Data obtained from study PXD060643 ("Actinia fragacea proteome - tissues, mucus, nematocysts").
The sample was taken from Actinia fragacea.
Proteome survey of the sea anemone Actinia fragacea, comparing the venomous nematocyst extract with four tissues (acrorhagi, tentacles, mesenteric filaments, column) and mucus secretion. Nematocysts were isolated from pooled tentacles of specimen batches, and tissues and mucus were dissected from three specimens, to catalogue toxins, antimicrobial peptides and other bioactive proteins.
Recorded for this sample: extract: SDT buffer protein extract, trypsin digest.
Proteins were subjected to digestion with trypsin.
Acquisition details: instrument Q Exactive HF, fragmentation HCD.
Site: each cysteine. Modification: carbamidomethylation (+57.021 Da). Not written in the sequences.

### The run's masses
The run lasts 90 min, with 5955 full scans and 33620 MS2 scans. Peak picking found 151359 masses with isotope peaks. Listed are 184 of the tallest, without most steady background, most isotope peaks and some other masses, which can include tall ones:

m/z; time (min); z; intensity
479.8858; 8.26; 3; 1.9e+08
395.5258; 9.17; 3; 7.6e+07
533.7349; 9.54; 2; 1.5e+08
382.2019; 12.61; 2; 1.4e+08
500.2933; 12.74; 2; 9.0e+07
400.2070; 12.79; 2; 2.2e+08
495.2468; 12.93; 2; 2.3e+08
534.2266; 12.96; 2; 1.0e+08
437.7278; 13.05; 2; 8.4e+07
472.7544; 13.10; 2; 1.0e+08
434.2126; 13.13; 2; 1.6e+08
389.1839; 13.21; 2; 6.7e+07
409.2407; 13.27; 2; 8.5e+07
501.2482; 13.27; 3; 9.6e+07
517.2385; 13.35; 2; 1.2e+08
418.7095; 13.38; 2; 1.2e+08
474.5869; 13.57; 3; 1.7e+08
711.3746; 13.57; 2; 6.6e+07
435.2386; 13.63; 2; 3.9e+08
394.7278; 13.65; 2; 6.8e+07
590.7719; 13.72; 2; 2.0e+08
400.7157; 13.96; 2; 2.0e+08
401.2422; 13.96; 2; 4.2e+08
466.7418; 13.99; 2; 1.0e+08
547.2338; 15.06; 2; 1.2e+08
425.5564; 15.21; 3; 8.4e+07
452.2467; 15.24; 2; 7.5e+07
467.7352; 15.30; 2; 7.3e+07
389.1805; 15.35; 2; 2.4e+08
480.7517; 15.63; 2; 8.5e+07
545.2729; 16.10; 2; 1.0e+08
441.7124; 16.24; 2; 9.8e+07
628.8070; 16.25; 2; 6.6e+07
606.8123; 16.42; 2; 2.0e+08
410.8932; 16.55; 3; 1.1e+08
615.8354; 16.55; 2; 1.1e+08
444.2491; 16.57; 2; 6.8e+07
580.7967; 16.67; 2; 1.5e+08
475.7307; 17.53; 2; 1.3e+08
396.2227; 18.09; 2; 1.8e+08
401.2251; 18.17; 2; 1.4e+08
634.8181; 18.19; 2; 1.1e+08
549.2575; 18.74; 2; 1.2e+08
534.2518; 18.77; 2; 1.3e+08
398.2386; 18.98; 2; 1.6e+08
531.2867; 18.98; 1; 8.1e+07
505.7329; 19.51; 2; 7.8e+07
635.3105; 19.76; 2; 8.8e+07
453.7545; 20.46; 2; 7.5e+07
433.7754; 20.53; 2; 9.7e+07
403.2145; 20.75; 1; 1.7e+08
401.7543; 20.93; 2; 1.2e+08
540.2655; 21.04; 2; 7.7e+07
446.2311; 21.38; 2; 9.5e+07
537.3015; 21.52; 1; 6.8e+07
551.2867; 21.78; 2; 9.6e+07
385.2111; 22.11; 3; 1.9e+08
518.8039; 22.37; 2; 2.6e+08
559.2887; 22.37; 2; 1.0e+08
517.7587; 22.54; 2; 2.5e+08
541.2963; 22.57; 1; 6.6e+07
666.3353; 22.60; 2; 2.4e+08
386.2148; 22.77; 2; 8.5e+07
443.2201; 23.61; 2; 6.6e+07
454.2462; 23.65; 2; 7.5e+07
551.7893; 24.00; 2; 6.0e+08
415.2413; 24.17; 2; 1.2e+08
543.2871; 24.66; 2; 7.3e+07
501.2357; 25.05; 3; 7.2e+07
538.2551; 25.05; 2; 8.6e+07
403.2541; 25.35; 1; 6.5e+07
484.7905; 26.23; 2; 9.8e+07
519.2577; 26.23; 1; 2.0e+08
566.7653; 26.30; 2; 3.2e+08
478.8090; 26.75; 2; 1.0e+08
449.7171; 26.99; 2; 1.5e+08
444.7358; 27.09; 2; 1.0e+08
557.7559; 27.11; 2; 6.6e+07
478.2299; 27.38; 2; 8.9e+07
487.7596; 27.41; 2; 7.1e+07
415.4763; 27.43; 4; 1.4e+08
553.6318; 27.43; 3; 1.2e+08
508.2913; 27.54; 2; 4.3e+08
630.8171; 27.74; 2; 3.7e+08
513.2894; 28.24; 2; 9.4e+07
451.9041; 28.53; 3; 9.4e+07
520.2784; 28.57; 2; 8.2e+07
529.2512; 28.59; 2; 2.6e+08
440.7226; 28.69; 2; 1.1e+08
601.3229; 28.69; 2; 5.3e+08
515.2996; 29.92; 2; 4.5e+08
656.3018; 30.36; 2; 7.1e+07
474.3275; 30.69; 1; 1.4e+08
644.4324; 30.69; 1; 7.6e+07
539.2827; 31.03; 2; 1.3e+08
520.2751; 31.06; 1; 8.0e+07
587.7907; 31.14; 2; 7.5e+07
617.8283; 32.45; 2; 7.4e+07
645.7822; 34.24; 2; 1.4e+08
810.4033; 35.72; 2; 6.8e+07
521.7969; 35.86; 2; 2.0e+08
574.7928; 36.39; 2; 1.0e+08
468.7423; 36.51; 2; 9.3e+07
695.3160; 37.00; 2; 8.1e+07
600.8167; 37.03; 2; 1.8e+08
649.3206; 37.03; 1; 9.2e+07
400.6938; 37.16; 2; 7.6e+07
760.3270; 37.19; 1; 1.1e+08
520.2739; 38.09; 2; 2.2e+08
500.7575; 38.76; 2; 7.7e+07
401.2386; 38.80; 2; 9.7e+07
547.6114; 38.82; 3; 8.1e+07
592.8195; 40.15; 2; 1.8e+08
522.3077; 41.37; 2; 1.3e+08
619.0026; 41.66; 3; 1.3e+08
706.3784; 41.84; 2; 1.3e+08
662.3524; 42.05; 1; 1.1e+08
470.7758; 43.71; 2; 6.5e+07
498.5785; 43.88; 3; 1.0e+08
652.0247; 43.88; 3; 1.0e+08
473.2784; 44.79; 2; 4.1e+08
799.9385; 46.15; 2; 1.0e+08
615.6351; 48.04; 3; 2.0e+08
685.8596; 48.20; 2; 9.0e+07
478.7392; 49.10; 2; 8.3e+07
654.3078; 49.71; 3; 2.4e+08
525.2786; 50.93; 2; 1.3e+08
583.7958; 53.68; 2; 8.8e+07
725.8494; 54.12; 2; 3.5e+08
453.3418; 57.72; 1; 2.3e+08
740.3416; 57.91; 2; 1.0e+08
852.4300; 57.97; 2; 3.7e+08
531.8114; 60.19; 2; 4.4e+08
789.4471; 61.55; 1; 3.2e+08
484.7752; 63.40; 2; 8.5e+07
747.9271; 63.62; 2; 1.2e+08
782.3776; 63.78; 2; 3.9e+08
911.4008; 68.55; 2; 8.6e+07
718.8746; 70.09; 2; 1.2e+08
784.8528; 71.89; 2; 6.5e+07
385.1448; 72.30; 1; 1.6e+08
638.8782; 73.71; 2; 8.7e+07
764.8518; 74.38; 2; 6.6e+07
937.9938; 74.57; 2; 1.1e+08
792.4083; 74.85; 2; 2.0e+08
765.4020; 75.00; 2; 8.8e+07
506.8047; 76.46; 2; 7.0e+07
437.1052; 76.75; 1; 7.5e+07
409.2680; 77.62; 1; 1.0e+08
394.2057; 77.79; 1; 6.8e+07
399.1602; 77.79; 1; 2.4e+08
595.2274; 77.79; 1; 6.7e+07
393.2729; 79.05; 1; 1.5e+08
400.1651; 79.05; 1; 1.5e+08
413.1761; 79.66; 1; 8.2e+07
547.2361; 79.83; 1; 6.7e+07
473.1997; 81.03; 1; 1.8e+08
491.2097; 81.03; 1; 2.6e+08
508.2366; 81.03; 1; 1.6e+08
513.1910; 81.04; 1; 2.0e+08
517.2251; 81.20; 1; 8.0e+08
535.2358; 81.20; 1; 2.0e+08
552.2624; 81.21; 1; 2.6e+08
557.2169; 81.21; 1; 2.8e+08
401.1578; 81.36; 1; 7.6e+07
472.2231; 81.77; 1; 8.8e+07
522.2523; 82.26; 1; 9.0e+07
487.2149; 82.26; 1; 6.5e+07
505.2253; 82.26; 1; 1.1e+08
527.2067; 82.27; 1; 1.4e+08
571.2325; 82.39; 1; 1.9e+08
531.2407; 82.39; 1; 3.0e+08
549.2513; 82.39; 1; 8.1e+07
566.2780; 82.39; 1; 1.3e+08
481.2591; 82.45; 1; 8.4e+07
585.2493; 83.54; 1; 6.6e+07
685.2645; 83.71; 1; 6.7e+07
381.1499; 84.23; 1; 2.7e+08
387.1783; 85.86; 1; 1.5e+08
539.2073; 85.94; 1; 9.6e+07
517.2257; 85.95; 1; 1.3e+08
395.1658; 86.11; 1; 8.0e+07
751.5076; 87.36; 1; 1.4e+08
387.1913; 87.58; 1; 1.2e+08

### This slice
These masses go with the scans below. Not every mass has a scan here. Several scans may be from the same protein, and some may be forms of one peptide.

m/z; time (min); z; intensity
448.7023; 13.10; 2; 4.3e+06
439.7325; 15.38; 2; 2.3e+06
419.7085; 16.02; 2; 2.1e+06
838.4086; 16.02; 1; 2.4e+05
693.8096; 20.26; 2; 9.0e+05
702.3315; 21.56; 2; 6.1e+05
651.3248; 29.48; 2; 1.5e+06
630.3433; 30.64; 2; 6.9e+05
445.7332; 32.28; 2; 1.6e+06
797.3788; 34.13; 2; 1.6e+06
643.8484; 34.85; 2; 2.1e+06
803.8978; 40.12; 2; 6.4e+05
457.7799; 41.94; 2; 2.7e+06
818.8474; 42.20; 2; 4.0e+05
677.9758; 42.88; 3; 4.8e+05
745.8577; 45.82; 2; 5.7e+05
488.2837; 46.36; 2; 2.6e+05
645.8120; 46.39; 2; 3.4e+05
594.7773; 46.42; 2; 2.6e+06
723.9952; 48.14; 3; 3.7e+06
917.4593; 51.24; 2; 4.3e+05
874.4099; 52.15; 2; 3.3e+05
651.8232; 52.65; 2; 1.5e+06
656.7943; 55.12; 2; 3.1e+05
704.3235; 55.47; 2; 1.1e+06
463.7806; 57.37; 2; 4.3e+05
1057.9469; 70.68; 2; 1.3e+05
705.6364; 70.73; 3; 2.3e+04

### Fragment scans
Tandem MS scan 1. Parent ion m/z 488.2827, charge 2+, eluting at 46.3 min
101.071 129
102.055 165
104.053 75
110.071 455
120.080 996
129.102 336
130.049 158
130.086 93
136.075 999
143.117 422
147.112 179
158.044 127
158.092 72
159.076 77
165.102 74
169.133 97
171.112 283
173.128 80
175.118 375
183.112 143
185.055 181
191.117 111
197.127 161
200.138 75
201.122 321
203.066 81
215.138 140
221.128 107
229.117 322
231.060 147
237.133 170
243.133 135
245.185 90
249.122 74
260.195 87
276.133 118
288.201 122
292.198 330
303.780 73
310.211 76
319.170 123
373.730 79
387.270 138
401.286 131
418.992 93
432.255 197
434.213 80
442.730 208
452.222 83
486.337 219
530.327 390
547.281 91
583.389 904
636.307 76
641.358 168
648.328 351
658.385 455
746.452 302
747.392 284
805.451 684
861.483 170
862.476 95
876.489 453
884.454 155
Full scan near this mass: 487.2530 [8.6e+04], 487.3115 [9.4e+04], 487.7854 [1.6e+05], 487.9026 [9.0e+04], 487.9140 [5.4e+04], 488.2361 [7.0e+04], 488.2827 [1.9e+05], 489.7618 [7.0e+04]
First choice: VAFQELIR (prob. 99%)
From: Uncharacterized protein LOC116290940 isoform X2 (LOC116290940, A0A6P8HMQ2, Actinia tenebrosa)
Fragment matches:
120.080  Imm-F
805.451  y6
658.385  y5
876.489  y7
143.117  a2
530.327  y4
175.118  y1
171.112  b2
641.358  y5-NH3
102.055  Imm-E
401.286  y3
101.071  Imm-Q
288.201  y2
158.092  y1-NH3

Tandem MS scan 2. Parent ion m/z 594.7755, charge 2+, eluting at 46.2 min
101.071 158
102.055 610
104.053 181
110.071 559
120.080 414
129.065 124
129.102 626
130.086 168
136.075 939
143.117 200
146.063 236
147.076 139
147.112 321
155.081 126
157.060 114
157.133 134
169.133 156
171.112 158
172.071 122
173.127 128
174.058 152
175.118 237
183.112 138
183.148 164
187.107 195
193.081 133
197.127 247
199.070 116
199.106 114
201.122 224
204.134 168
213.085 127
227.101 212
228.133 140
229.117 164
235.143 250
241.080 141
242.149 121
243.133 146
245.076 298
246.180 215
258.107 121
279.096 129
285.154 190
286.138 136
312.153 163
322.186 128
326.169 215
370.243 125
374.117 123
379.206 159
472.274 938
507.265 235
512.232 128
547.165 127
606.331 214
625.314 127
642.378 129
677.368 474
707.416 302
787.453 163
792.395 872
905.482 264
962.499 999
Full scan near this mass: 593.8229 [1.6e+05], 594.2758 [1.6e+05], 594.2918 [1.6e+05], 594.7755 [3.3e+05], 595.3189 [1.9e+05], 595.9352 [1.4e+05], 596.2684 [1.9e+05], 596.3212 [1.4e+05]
First choice: (+42.01)-MEDEAVPEVK (prob. 99%)
From: N-acetylgalactosamine kinase-like (LOC116295842, A0A6P8HWA6, Actinia tenebrosa)
Fragment matches:
472.274  y4
129.102  y1-H2O
102.055  Imm-E
147.112  y1
146.063  a1
246.180  y2
104.053  Imm-M
130.086  y1-NH3
174.058  b1
642.378  y6
547.165  b4

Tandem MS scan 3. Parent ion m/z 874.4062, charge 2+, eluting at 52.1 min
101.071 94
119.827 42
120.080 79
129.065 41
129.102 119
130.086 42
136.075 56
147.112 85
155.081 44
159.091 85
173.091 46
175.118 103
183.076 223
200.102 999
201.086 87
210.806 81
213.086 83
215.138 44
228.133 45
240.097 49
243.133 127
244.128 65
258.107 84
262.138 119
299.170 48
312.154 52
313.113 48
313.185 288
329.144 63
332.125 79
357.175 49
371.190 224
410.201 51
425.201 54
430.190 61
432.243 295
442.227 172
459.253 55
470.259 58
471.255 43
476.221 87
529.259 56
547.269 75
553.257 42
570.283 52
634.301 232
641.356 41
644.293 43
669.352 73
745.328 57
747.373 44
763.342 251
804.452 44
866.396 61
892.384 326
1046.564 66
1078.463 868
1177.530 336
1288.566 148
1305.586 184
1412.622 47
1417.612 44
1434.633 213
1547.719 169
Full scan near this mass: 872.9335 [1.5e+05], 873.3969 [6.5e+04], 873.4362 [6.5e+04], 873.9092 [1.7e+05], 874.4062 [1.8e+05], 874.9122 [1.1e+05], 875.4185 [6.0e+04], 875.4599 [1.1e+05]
First choice: AQLEQVWEESDGLDK selected as M+1 (prob. 90%)
From: Nucleobindin-2-like (LOC116300255, A0A6P8IEY0, Actinia tenebrosa)
Fragment matches:
200.102  b2
1078.463  y9
1177.530  y10
892.384  y8
432.243  y4
313.185  b3
763.342  y7
634.301  y6
371.190  internal-QLE
183.076  b2-NH3
1434.633  y12
1305.586  y11
442.227  b4
1547.719  y13
1288.566  y11-NH3
243.133  internal-LE
262.138  y2
129.102  y1-H2O
101.071  Imm-Q
147.112  y1
159.091  Imm-W
258.107  internal-EQ
547.269  y5
669.352  b6
244.128  y2-H2O
470.259  internal-LEQV
745.328  y7-H2O
529.259  y5-H2O
425.201  b4-NH3
570.283  b5
357.175  internal-EQV
240.097  internal-EQ-H2O
228.133  internal-QV
1417.612  y12-NH3
215.138  internal-LE-CO
644.293  y11-H2O 2+
130.086  y1-NH3
553.257  b5-NH3
641.356  a6

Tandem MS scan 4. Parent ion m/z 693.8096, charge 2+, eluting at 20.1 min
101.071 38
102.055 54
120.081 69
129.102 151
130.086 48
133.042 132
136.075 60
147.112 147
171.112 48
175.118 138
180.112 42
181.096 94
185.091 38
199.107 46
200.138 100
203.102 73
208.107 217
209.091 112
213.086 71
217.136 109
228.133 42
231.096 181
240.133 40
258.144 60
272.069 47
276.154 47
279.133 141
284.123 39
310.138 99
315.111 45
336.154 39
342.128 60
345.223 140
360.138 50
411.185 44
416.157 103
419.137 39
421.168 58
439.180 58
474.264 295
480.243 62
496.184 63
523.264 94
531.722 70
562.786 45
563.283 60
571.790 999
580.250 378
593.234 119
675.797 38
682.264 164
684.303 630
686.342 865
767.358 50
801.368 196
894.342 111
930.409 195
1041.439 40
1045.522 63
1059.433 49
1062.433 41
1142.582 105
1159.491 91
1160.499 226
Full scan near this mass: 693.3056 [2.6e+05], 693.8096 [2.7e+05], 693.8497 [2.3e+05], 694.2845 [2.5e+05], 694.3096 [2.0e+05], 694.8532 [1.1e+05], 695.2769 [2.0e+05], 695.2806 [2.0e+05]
First choice: QPTEEDPDEGIR selected as M+1 (prob. 99%)
From: EF-hand calcium-binding domain-containing protein 1-like (LOC116296882, A0A6P8I007, Actinia tenebrosa)
Fragment matches:
686.342  y6
684.303  prec-H2O 2+
474.264  y4
1160.499  y10
208.107  b2-H2O
801.368  y7
930.409  y8
231.096  internal-TE
682.264  b6-H2O
345.223  y3
175.118  y1
209.091  b2-NH3
894.342  b8-H2O
310.138  b3-NH3
181.096  internal-PT-H2O
203.102  internal-TE-CO
213.086  internal-DP
342.128  internal-EDP
439.180  b4-NH3
102.055  Imm-E
360.138  internal-TEE
171.112  internal-GI
199.107  internal-PT
1041.439  y9-H2O
101.071  a1
185.091  internal-DP-CO

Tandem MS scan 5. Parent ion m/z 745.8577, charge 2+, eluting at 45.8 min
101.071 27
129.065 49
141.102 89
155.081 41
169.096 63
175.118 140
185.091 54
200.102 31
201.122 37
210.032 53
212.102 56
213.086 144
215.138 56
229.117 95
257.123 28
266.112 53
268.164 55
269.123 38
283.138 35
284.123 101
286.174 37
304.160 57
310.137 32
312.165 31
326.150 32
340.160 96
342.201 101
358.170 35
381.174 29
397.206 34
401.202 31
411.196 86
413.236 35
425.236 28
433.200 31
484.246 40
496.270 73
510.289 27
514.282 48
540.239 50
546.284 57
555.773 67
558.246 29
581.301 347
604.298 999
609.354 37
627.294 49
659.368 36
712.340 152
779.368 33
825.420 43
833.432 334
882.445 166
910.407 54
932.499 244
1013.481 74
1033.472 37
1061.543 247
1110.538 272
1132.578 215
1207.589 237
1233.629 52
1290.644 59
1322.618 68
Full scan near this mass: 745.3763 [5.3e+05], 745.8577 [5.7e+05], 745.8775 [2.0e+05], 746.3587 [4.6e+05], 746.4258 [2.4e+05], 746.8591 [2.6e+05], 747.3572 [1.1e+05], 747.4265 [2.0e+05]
First choice: no confident match

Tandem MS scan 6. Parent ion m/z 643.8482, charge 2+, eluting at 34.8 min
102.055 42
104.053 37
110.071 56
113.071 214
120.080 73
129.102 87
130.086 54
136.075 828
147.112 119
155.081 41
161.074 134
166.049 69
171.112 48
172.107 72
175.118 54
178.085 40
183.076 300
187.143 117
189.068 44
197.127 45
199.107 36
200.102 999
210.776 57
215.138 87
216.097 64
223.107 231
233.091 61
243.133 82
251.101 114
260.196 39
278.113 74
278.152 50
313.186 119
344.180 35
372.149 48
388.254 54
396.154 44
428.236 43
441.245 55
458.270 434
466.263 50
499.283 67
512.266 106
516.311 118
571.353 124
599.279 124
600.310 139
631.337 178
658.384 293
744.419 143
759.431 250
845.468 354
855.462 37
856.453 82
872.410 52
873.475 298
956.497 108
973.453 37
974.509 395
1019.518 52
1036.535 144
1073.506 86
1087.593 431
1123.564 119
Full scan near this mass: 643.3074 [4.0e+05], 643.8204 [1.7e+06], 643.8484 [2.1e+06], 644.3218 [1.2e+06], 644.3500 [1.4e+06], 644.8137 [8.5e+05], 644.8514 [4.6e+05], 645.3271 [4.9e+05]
First choice: AQIETLDQQLK (prob. 99%)
From: Sorting nexin-2 (LOC116297462, A0A6P8IA27, Actinia tenebrosa)
Fragment matches:
200.102  b2
1087.593  y9
974.509  y8
845.468  y7
183.076  b2-NH3
631.337  y5
744.419  y6
147.112  y1
1123.564  b10-NH3
313.186  b3
516.311  y4
187.143  internal-TL-CO
956.497  y8-H2O
215.138  internal-TL
129.102  y1-H2O
243.133  internal-IE
172.107  a2
499.283  y4-NH3
130.086  y1-NH3
388.254  y3
372.149  internal-DQQ
197.127  internal-TL-H2O
102.055  Imm-E
260.196  y2
344.180  internal-IET

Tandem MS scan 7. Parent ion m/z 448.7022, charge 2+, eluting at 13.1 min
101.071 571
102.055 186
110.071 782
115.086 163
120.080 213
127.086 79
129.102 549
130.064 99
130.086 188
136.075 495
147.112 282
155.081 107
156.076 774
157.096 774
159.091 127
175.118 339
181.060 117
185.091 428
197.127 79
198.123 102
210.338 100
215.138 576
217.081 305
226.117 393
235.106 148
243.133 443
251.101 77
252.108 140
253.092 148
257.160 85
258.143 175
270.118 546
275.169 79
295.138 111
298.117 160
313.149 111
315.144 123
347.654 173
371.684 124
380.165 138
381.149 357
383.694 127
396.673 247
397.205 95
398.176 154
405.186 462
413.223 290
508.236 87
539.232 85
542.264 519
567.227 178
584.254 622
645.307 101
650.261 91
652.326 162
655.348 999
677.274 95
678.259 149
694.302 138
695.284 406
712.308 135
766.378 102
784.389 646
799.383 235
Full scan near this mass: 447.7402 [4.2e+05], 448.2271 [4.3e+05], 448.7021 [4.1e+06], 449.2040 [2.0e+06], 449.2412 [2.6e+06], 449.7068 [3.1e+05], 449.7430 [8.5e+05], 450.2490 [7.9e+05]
First choice: DEDYVQK (prob. 40%)
From: Nucleobindin-2-like (LOC116300255, A0A6P8IEY0, Actinia tenebrosa), if the peptide is right
Fragment matches:
101.071  Imm-Q
129.102  y1-H2O
136.075  Imm-Y
217.081  a2
147.112  y1
130.086  y1-NH3
102.055  Imm-E
258.143  y2-NH3
652.326  y5
257.160  y2-H2O
275.169  y2

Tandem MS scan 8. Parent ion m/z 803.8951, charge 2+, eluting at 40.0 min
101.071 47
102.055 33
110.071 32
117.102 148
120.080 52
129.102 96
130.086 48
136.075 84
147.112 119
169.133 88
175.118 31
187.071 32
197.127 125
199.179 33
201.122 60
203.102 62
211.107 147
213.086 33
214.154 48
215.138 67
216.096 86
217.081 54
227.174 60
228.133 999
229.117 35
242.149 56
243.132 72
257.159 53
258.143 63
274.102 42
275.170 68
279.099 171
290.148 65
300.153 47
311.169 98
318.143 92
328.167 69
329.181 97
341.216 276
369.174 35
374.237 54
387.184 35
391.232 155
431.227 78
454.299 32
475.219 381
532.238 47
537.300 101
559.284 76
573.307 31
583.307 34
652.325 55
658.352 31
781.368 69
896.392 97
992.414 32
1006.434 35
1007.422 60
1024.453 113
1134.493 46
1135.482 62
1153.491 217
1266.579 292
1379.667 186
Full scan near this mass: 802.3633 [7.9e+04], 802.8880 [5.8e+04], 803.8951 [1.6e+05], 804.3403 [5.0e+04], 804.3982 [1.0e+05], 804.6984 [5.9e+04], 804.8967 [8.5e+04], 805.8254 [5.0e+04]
First choice: VQILEQDEDYVQK (prob. 99%)
From: Nucleobindin-2-like (LOC116300255, A0A6P8IEY0, Actinia tenebrosa)
Fragment matches:
228.133  b2
1266.579  y10
341.216  b3
1153.491  y9
1379.667  y11
211.107  b2-NH3
147.112  y1
1024.453  y8
537.300  y4
896.392  y7
129.102  y1-H2O
136.075  Imm-Y
243.132  internal-LE
781.368  y6
275.170  y2
215.138  internal-LE-CO
258.143  y2-NH3
1135.482  y9-H2O
1007.422  y8-NH3
227.174  internal-IL
242.149  internal-QI
652.325  y5
374.237  y3
257.159  y2-H2O
130.086  y1-NH3
214.154  internal-QI-CO
101.071  Imm-Q
1006.434  y8-H2O
102.055  Imm-E
199.179  internal-IL-CO
454.299  b4

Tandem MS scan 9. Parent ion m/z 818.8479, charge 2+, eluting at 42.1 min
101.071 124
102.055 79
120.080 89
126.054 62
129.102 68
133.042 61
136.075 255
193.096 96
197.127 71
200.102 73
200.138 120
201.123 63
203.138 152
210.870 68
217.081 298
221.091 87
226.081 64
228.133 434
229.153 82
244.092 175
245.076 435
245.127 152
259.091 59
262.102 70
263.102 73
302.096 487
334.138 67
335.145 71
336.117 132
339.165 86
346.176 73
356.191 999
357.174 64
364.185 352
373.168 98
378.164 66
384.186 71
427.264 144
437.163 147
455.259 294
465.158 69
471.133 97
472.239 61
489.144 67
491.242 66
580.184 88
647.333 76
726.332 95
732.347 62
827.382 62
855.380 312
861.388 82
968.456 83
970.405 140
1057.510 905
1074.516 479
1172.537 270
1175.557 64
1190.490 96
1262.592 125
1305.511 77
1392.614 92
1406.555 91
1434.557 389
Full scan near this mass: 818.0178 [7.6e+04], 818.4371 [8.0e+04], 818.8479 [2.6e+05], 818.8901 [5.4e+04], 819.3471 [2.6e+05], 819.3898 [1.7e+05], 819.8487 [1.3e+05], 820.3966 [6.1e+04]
First choice: DEGYDPVERDEEIA (prob. 99%)
From: Nucleobindin-2-like (LOC116300255, A0A6P8IEY0, Actinia tenebrosa)
Fragment matches:
1057.510  y9
302.096  b3
245.076  b2
1434.557  b12
217.081  a2
1172.537  y10
136.075  Imm-Y
203.138  y2
437.163  a4
336.117  internal-GYD
726.332  internal-PVERDE
1392.614  y12
1406.555  a12
580.184  b5
861.388  y7
102.055  Imm-E
1305.511  b11
465.158  b4
732.347  y6

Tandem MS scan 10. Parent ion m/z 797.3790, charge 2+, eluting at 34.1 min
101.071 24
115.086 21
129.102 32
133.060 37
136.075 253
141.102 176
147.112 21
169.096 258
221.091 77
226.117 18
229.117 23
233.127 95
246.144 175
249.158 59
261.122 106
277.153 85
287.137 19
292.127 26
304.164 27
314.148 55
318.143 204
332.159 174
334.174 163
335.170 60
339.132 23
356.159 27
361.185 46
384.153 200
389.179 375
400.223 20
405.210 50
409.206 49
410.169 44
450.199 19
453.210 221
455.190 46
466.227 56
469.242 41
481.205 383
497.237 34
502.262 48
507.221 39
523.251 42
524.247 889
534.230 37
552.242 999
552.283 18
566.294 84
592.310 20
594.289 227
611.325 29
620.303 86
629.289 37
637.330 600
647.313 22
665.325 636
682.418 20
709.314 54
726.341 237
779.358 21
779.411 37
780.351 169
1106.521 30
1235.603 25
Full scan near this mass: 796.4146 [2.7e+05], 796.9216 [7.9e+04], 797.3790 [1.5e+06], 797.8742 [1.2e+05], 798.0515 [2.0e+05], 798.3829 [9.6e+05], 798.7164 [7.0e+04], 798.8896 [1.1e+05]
First choice: no reliable match

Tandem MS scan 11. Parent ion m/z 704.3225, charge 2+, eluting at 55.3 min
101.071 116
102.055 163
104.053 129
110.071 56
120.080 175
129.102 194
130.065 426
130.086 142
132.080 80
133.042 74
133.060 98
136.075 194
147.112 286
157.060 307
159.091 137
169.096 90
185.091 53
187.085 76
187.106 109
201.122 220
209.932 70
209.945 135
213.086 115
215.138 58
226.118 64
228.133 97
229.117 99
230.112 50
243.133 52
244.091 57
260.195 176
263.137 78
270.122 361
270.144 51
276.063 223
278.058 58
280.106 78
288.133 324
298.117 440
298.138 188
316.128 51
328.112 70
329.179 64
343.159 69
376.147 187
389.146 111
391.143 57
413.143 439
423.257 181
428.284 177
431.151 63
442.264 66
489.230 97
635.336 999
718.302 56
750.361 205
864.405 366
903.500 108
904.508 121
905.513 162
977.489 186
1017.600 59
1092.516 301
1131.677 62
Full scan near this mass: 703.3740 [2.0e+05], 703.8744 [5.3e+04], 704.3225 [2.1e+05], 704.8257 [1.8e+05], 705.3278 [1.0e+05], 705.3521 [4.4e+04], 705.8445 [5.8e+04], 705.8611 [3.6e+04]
First choice: EWDLNDPDYLK (prob. 99%)
From: RIB43A-like with coiled-coils protein 2 (LOC116306652, A0A6P8IYK8, Actinia tenebrosa)
Fragment matches:
635.336  y5
298.117  b2-H2O
413.143  b3-H2O
864.405  y7
288.133  a2
1092.516  y9
147.112  y1
201.122  internal-DL-CO
750.361  y6
129.102  y1-H2O
136.075  Imm-Y
376.147  internal-PDY
977.489  y8
423.257  y3
260.195  y2
102.055  a1
130.086  y1-NH3
159.091  Imm-W
213.086  internal-DP
229.117  internal-DL
228.133  internal-LN
489.230  internal-PDYL
328.112  internal-DPD
343.159  internal-DLN
431.151  b3
185.091  internal-DP-CO
316.128  b2

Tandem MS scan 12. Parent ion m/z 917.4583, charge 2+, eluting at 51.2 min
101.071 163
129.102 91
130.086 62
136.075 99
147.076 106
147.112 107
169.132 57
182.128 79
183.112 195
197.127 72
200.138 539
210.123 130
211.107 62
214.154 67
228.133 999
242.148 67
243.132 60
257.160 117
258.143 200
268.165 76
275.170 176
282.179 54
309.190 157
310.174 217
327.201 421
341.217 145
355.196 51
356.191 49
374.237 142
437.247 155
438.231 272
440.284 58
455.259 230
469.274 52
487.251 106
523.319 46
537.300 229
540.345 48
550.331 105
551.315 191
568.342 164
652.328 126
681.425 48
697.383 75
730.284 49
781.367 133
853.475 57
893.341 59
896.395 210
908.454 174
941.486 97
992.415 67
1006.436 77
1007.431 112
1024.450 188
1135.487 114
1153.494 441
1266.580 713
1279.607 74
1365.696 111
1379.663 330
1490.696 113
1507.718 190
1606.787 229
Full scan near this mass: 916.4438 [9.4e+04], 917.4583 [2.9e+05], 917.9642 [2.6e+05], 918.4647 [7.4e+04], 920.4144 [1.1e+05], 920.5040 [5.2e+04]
Against scan 8, the neutral mass is about 227.13 Da heavier. The peaks in common include scan 8's y4, y5, y6, y7, y8, y9, y10 and y11. Shifted by that mass: scan 8's b2 to 455.259 (b4 here), b3 to 568.342 (b5 here), b4 to 681.425 (b6 here).
First choice: QVVQILEQDEDYVQK (prob. 99%)
From: Nucleobindin-2-like (LOC116300255, A0A6P8IEY0, Actinia tenebrosa)
Fragment matches:
228.133  b2
1266.580  y10
200.138  a2
1153.494  y9
327.201  b3
1379.663  y11
438.231  b4-NH3
455.259  b4
537.300  y4
1606.787  y13
310.174  b3-NH3
896.395  y7
258.143  y2-NH3
551.315  b5-NH3
1507.718  y12
1024.450  y8
275.170  y2
908.454  prec-H2O 2+
568.342  b5
101.071  a1
309.190  b3-H2O
437.247  b4-H2O
341.217  internal-VQI
374.237  y3
781.367  y6
210.123  b2-H2O
652.328  y5
257.160  y2-H2O
1135.487  y9-H2O
1490.696  y12-NH3
1007.431  y8-NH3
147.112  y1
550.331  b5-H2O
136.075  Imm-Y
129.102  y1-H2O
1006.436  y8-H2O
1279.607  b11-H2O
242.148  internal-QI
214.154  internal-QI-CO
130.086  y1-NH3
211.107  b2-NH3
243.132  internal-LE
440.284  internal-VVQI
681.425  b6
540.345  a5

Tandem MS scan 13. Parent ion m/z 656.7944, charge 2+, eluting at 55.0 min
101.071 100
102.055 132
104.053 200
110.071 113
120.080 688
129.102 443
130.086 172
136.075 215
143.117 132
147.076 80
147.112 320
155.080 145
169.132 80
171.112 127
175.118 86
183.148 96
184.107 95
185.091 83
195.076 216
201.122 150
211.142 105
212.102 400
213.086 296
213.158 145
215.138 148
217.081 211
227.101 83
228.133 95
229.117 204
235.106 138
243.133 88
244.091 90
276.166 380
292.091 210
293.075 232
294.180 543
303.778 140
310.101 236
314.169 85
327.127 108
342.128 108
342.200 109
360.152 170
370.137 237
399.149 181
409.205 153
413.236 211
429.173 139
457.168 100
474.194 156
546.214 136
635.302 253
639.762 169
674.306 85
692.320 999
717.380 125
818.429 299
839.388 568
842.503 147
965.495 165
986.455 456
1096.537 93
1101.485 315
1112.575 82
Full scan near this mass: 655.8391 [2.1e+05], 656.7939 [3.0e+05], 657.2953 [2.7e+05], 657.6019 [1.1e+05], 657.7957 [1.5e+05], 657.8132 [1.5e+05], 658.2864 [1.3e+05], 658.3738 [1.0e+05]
First choice: NPDFFGPEDFK (prob. 99%)
From: Nucleobindin-2-like (LOC116300255, A0A6P8IEY0, Actinia tenebrosa)
Fragment matches:
692.320  y6
120.080  Imm-F
839.388  y7
294.180  y2
986.455  y8
129.102  y1-H2O
212.102  b2
147.112  y1
1101.485  y9
213.086  internal-PD
635.302  y5
310.101  b3-NH3
195.076  b2-NH3
399.149  internal-GPED
130.086  y1-NH3
360.152  internal-PDF
474.194  b4
409.205  y3
155.080  internal-GP
102.055  Imm-E
342.128  internal-PED
327.127  b3
457.168  b4-NH3
184.107  a2
674.306  y6-H2O
227.101  internal-PE
185.091  internal-PD-CO

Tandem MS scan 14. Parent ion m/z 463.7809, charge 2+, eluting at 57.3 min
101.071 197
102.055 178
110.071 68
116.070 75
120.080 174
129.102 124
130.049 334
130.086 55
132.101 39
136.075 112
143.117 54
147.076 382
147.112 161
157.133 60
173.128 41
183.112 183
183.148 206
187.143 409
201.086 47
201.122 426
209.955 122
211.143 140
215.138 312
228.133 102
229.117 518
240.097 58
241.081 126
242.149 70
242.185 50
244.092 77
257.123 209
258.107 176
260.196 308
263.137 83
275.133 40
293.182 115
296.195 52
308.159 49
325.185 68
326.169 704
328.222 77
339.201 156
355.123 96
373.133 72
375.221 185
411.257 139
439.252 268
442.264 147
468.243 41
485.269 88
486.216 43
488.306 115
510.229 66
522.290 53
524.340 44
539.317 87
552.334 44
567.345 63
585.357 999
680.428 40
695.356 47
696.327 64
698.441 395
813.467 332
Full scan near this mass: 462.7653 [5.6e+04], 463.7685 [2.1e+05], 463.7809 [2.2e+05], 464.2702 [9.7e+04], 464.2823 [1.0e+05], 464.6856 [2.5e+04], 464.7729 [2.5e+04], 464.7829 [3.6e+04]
First choice: LDLPLDLK (prob. 99%)
From: RIB43A-like with coiled-coils protein 2 (LOC116306652, A0A6P8IYK8, Actinia tenebrosa)
Fragment matches:
585.357  y5
326.169  internal-DLP
229.117  b2
201.122  a2
698.441  y6
813.467  y7
260.196  y2
439.252  b4
375.221  y3
147.112  y1
411.257  a4
129.102  y1-H2O
293.182  y5 2+
488.306  y4
567.345  y5-H2O
130.086  y1-NH3
242.185  y2-H2O
524.340  a5
552.334  b5
680.428  y6-H2O

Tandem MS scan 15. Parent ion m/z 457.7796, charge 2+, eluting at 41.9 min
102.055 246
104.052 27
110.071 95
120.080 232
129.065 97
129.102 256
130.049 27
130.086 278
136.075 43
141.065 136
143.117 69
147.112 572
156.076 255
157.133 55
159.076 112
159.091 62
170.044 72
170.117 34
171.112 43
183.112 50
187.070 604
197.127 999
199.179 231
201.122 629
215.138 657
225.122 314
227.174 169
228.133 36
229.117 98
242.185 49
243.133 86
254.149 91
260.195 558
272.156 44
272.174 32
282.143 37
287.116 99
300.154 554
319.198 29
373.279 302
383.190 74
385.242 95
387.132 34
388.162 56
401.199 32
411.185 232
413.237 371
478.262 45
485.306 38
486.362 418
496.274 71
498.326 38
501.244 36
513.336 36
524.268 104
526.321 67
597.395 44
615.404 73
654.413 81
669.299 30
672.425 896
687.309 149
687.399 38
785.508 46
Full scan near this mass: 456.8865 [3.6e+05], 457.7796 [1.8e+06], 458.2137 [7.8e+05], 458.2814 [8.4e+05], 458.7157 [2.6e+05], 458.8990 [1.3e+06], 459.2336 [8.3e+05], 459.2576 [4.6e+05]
First choice: ELGEIIIK (prob. 99%)
From: EF-hand calcium-binding domain-containing protein 1-like (LOC116296882, A0A6P8I007, Actinia tenebrosa)
Fragment matches:
672.425  y6
215.138  a2
187.070  internal-GE
147.112  y1
260.195  y2
300.154  b3
486.362  y4
413.237  internal-LGEI
225.122  b2-H2O
373.279  y3
130.086  y1-NH3
129.102  y1-H2O
102.055  a1
411.185  b4-H2O
199.179  internal-II-CO
227.174  internal-II
159.076  internal-GE-CO
524.268  b5-H2O
243.133  b2
654.413  y6-H2O
615.404  y5
143.117  internal-LG-CO
242.185  y2-H2O
785.508  y7
597.395  y5-H2O
272.156  a3
171.112  internal-LG
282.143  b3-H2O

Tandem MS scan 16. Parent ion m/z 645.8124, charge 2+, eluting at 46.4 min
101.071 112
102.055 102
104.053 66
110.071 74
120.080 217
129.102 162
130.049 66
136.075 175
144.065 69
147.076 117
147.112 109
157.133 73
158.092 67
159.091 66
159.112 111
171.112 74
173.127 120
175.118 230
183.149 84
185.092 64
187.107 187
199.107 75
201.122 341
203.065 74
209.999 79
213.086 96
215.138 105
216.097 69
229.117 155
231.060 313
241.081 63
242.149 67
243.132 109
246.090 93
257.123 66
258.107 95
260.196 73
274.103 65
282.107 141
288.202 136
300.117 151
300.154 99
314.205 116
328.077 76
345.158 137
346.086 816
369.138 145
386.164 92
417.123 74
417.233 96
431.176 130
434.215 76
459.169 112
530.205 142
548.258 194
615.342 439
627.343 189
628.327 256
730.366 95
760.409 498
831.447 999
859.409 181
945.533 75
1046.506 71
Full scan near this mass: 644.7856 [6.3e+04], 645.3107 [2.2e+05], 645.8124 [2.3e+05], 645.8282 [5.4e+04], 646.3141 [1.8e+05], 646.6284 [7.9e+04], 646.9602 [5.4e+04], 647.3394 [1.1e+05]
First choice: DDDIAIVNAGMR selected as M+1 (prob. 99%)
From: Xanthine dehydrogenase/oxidase-like (LOC116292241, A0A6P8HRR6, Actinia tenebrosa)
Fragment matches:
831.447  y8
346.086  b3
760.409  y7
231.060  b2
175.118  y1
548.258  y5
530.205  b5
431.176  a4
459.169  b4
300.154  internal-DIA
434.215  y4
328.077  b3-H2O
203.065  a2
158.092  y1-NH3
104.053  Imm-M

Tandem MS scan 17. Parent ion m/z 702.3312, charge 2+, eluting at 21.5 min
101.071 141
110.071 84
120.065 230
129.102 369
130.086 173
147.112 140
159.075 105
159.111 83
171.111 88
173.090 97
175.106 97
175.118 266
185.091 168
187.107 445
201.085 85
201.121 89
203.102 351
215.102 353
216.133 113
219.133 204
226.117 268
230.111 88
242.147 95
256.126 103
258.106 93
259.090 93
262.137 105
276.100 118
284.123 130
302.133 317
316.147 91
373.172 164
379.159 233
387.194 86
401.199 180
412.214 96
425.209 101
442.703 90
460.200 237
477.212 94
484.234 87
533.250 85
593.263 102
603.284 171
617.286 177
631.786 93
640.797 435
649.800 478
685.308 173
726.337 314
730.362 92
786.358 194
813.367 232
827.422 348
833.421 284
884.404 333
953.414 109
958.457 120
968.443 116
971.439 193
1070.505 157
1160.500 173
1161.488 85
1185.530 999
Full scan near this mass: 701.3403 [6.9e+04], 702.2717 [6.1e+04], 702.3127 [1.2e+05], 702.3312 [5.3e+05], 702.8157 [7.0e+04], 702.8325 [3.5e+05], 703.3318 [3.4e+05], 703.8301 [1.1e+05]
First choice: SKDEPQGAASVDVT (prob. 99%)
From: Sorting nexin-2 (LOC116297462, A0A6P8IA27, Actinia tenebrosa)
Fragment matches:
1185.530  b12
649.800  y13-H2O 2+
884.404  b9
302.133  internal-SVD
460.200  b4
813.367  b8
120.065  y1
219.133  y2
971.439  b10
401.199  internal-SVDV
685.308  b6
373.172  internal-KDE
1070.505  b11
101.071  Imm-Q
284.123  internal-SVD-H2O
216.133  b2
953.414  b10-H2O
593.263  b12 2+
425.209  internal-PQGAA
477.212  b10-H2O 2+
316.147  y3-H2O
442.703  b9 2+
201.121  y2-H2O
230.111  internal-AAS

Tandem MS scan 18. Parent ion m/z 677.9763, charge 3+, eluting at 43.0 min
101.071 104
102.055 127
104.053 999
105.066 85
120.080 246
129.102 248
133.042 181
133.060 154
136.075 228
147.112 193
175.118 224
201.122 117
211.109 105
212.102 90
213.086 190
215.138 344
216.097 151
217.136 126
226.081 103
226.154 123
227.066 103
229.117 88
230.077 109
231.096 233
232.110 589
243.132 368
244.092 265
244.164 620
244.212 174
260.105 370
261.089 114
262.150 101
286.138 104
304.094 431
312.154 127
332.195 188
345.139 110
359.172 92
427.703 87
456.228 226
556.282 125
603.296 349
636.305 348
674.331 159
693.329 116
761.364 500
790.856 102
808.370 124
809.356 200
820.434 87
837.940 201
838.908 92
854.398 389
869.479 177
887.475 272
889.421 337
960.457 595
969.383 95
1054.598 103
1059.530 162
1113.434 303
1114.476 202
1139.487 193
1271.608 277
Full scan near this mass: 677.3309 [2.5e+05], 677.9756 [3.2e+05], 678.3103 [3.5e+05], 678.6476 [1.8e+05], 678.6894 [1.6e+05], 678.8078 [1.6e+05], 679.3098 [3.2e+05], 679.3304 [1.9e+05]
First choice: GDMLTENPDVAQSAFGSHR (prob. 99%)
From: RIB43A-like with coiled-coils protein 2 (LOC116306652, A0A6P8IYK8, Actinia tenebrosa)
Fragment matches:
104.053  Imm-M
960.457  y9
761.364  y7
304.094  b3
603.296  y5
636.305  y12 2+
889.421  y8
1271.608  y12
120.080  Imm-F
456.228  y4
175.118  y1
1059.530  y10
674.331  y6
102.055  Imm-E
312.154  internal-PDV
808.370  y15 2+
693.329  y13 2+
345.139  internal-TEN
101.071  Imm-Q
286.138  internal-DVA

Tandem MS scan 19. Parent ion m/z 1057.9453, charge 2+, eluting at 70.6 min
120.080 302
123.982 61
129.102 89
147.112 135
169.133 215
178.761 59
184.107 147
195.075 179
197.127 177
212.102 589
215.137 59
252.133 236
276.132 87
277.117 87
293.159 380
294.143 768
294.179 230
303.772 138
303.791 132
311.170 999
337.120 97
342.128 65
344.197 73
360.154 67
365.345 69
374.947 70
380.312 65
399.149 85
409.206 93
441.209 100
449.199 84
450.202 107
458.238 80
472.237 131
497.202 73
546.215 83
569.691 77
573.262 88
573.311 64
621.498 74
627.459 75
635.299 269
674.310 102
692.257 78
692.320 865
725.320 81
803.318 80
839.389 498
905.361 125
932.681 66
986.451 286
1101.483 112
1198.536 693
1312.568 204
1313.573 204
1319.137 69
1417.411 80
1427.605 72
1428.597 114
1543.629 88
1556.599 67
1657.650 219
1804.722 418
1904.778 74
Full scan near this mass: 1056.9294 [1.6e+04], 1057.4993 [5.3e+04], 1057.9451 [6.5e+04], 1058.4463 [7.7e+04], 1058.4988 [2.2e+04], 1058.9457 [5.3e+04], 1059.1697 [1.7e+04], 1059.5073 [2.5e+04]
Relative to scan 13, the neutral mass is about 802.30 Da heavier. The peaks in common include scan 13's y1, y2, y3, y5, y6, y7, y8 and y9.
First choice: NPVFDDDNPDFFGPEDFK (prob. 99%)
From: Nucleobindin-2-like (LOC116300255, A0A6P8IEY0, Actinia tenebrosa)
Fragment matches:
311.170  b3
692.320  y6
294.143  b3-NH3
1198.536  y10
212.102  b2
839.389  y7
1804.722  y15
293.159  b3-H2O
120.080  Imm-F
986.451  y8
635.299  y5
294.179  y2
1657.650  y14
169.133  internal-PV-CO
1312.568  y11
1313.573  y11 iso1
195.075  b2-NH3
197.127  internal-PV
184.107  a2
147.112  y1
1428.597  y12 iso1
1101.483  y9
674.310  y6-H2O
441.209  b4-NH3
409.206  y3
129.102  y1-H2O
573.262  b5
399.149  internal-GPED
458.238  b4
803.318  b7
344.197  internal-PVF
1427.605  y12
360.154  internal-PDF
342.128  internal-PED

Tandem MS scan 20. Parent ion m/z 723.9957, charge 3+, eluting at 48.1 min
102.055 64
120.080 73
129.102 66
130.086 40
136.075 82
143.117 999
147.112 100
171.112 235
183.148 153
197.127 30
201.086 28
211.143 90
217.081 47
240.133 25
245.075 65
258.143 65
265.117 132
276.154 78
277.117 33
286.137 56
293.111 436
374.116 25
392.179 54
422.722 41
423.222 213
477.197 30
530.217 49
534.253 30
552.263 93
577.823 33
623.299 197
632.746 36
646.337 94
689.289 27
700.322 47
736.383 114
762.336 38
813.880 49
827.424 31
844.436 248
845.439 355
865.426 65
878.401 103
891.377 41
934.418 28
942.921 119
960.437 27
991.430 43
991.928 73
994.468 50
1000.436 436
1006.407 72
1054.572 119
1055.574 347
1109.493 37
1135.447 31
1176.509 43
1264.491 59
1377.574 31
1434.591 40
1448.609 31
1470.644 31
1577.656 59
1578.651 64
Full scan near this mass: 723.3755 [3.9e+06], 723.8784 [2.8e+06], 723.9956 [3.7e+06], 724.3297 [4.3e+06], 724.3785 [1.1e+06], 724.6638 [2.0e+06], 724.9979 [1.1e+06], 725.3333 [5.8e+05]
First choice: no reliable match

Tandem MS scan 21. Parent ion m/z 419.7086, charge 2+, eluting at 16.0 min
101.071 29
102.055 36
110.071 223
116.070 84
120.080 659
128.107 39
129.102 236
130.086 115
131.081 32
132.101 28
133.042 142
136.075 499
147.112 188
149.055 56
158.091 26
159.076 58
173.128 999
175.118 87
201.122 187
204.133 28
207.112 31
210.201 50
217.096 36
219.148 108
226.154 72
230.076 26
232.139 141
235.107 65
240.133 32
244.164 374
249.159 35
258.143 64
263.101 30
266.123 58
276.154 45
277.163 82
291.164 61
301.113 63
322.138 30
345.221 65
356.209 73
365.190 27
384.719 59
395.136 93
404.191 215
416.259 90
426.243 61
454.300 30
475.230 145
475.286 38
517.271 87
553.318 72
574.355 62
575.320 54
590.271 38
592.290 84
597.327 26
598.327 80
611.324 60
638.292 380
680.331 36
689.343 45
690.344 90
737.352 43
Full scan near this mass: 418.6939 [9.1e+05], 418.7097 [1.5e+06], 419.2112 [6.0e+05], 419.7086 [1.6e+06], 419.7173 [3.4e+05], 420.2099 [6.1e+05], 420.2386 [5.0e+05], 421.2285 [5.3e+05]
First choice: SLYACPK (prob. 85%)
Fragment matches:
173.128  a2
136.075  Imm-Y
638.292  y5
244.164  y2
129.102  y1-H2O
404.191  y3
147.112  y1
201.122  b2
475.230  y4
133.042  Imm-C(cam)
130.086  y1-NH3
395.136  internal-YAC
226.154  y2-H2O
235.107  internal-YA
207.112  internal-YA-CO

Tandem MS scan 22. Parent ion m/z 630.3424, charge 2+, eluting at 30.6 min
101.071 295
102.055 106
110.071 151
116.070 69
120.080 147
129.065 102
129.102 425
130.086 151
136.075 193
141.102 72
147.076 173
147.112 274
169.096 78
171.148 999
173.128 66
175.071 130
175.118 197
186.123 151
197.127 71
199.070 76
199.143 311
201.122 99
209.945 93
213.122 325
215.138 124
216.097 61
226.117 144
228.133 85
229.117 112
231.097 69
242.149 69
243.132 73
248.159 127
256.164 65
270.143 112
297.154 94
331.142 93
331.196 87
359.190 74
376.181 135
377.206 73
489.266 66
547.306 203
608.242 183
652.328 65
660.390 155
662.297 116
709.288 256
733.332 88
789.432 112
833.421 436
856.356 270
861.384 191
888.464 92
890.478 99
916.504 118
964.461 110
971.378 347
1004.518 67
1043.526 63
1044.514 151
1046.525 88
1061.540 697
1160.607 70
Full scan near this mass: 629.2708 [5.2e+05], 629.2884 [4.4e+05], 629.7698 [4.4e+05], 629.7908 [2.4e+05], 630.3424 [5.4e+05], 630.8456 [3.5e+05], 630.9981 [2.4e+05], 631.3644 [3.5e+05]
First choice: VVGNTELGIETK (prob. 70%); alternatively VVGNTEIGIETK (prob. 25%)
From: Xanthine dehydrogenase/oxidase-like (LOC116292241, A0A6P8HRR6, Actinia tenebrosa)
Fragment matches for the first candidate:
171.148  a2
1061.540  y10
129.102  y1-H2O
199.143  b2
147.112  y1
547.306  y5
660.390  y6
130.086  y1-NH3
1044.514  y10-NH3
248.159  y2
789.432  y7
102.055  Imm-E
890.478  y8
359.190  y3-H2O
377.206  y3
1160.607  y11
1004.518  y9
256.164  b3
1043.526  y10-H2O

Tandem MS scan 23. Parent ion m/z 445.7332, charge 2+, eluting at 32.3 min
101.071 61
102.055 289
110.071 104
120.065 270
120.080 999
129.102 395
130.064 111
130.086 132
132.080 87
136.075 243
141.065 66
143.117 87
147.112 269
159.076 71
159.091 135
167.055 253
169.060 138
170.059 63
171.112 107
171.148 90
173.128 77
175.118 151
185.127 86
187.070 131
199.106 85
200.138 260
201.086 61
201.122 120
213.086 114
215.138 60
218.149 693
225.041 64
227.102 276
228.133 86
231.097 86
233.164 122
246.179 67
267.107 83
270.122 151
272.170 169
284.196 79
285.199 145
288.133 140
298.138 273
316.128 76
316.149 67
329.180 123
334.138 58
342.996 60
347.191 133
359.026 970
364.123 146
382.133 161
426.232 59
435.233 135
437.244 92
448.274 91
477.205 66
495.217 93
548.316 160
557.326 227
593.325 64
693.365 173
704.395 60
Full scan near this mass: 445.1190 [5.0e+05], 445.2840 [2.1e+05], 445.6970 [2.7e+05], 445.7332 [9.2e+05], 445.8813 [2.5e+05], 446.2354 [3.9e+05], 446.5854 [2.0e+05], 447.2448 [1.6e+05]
First choice: EGFLPEAK (prob. 98%)
From: Sorting nexin-2 (LOC116297462, A0A6P8IA27, Actinia tenebrosa)
Fragment matches:
120.080  Imm-F
218.149  y2
129.102  y1-H2O
102.055  a1
298.138  internal-PEA
147.112  y1
200.138  y2-H2O
557.326  y5
169.060  b2-H2O
347.191  y3
130.086  y1-NH3
187.070  b2
329.180  y3-H2O
201.122  y2-NH3
316.128  b3-H2O
159.076  a2
704.395  y6
426.232  y4-H2O
334.138  b3

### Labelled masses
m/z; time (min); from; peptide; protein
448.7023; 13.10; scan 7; DEDYVQK (only a guess); Nucleobindin-2-like (A0A6P8IEY0), if the peptide is right
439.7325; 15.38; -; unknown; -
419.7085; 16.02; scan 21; SLYACPK; -
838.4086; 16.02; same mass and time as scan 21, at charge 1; SLYACPK; -
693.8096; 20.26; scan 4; QPTEEDPDEGIR selected as M+1; EF-hand calcium-binding domain-containing protein 1-like (A0A6P8I007)
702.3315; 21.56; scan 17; SKDEPQGAASVDVT; Sorting nexin-2 (A0A6P8IA27)
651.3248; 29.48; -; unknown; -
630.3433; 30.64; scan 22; VVGNTELGIETK (I or L uncertain); Xanthine dehydrogenase/oxidase-like (A0A6P8HRR6)
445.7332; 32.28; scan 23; EGFLPEAK; Sorting nexin-2 (A0A6P8IA27)
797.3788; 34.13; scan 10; unknown; -
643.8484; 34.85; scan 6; AQIETLDQQLK; Sorting nexin-2 (A0A6P8IA27)
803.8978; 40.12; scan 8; VQILEQDEDYVQK; Nucleobindin-2-like (A0A6P8IEY0)
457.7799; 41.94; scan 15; ELGEIIIK; EF-hand calcium-binding domain-containing protein 1-like (A0A6P8I007)
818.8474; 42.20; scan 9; DEGYDPVERDEEIA; Nucleobindin-2-like (A0A6P8IEY0)
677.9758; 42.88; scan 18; GDMLTENPDVAQSAFGSHR; RIB43A-like with coiled-coils protein 2 (A0A6P8IYK8)
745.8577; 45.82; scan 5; unknown; -
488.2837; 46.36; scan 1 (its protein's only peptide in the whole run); VAFQELIR; Uncharacterized protein LOC116290940 isoform X2 (A0A6P8HMQ2) (rests on one peptide)
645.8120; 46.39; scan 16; DDDIAIVNAGMR selected as M+1; Xanthine dehydrogenase/oxidase-like (A0A6P8HRR6)
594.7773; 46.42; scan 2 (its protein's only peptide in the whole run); (+42.01)-MEDEAVPEVK; N-acetylgalactosamine kinase-like (A0A6P8HWA6) (rests on one peptide)
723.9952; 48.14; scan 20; unknown; -
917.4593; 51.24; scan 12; QVVQILEQDEDYVQK; Nucleobindin-2-like (A0A6P8IEY0)
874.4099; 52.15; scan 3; AQLEQVWEESDGLDK selected as M+1; Nucleobindin-2-like (A0A6P8IEY0)
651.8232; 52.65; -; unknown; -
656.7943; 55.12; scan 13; NPDFFGPEDFK; Nucleobindin-2-like (A0A6P8IEY0)
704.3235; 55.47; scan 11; EWDLNDPDYLK; RIB43A-like with coiled-coils protein 2 (A0A6P8IYK8)
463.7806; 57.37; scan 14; LDLPLDLK; RIB43A-like with coiled-coils protein 2 (A0A6P8IYK8)
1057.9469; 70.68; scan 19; NPVFDDDNPDFFGPEDFK; Nucleobindin-2-like (A0A6P8IEY0)
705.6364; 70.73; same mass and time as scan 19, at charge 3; NPVFDDDNPDFFGPEDFK; Nucleobindin-2-like (A0A6P8IEY0)

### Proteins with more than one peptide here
- Scans 3, 8, 9, 12, 13 and 19: 6 peptides of Nucleobindin-2-like (LOC116300255, A0A6P8IEY0, Actinia tenebrosa). These scans cover residues 48-62, 123-140, 212-226 and 267-280 of its 373 residues. Scan 7 may belong here too.
- Scans 4 and 15: 2 peptides of EF-hand calcium-binding domain-containing protein 1-like (LOC116296882, A0A6P8I007, Actinia tenebrosa). These scans cover residues 133-152 of its 219 residues.
- Scans 6, 17 and 23: 3 peptides of Sorting nexin-2 (LOC116297462, A0A6P8IA27, Actinia tenebrosa). These scans cover residues 68-81, 285-295 and 483-490 of its 493 residues.
- Scans 11, 14 and 18: 3 peptides of RIB43A-like with coiled-coils protein 2 (LOC116306652, A0A6P8IYK8, Actinia tenebrosa). These scans cover residues 4-11, 110-120 and 250-268 of its 379 residues.
- Scans 16 and 22: 2 peptides of Xanthine dehydrogenase/oxidase-like (LOC116292241, A0A6P8HRR6, Actinia tenebrosa). These scans cover residues 209-220 and 380-391 of its 1285 residues.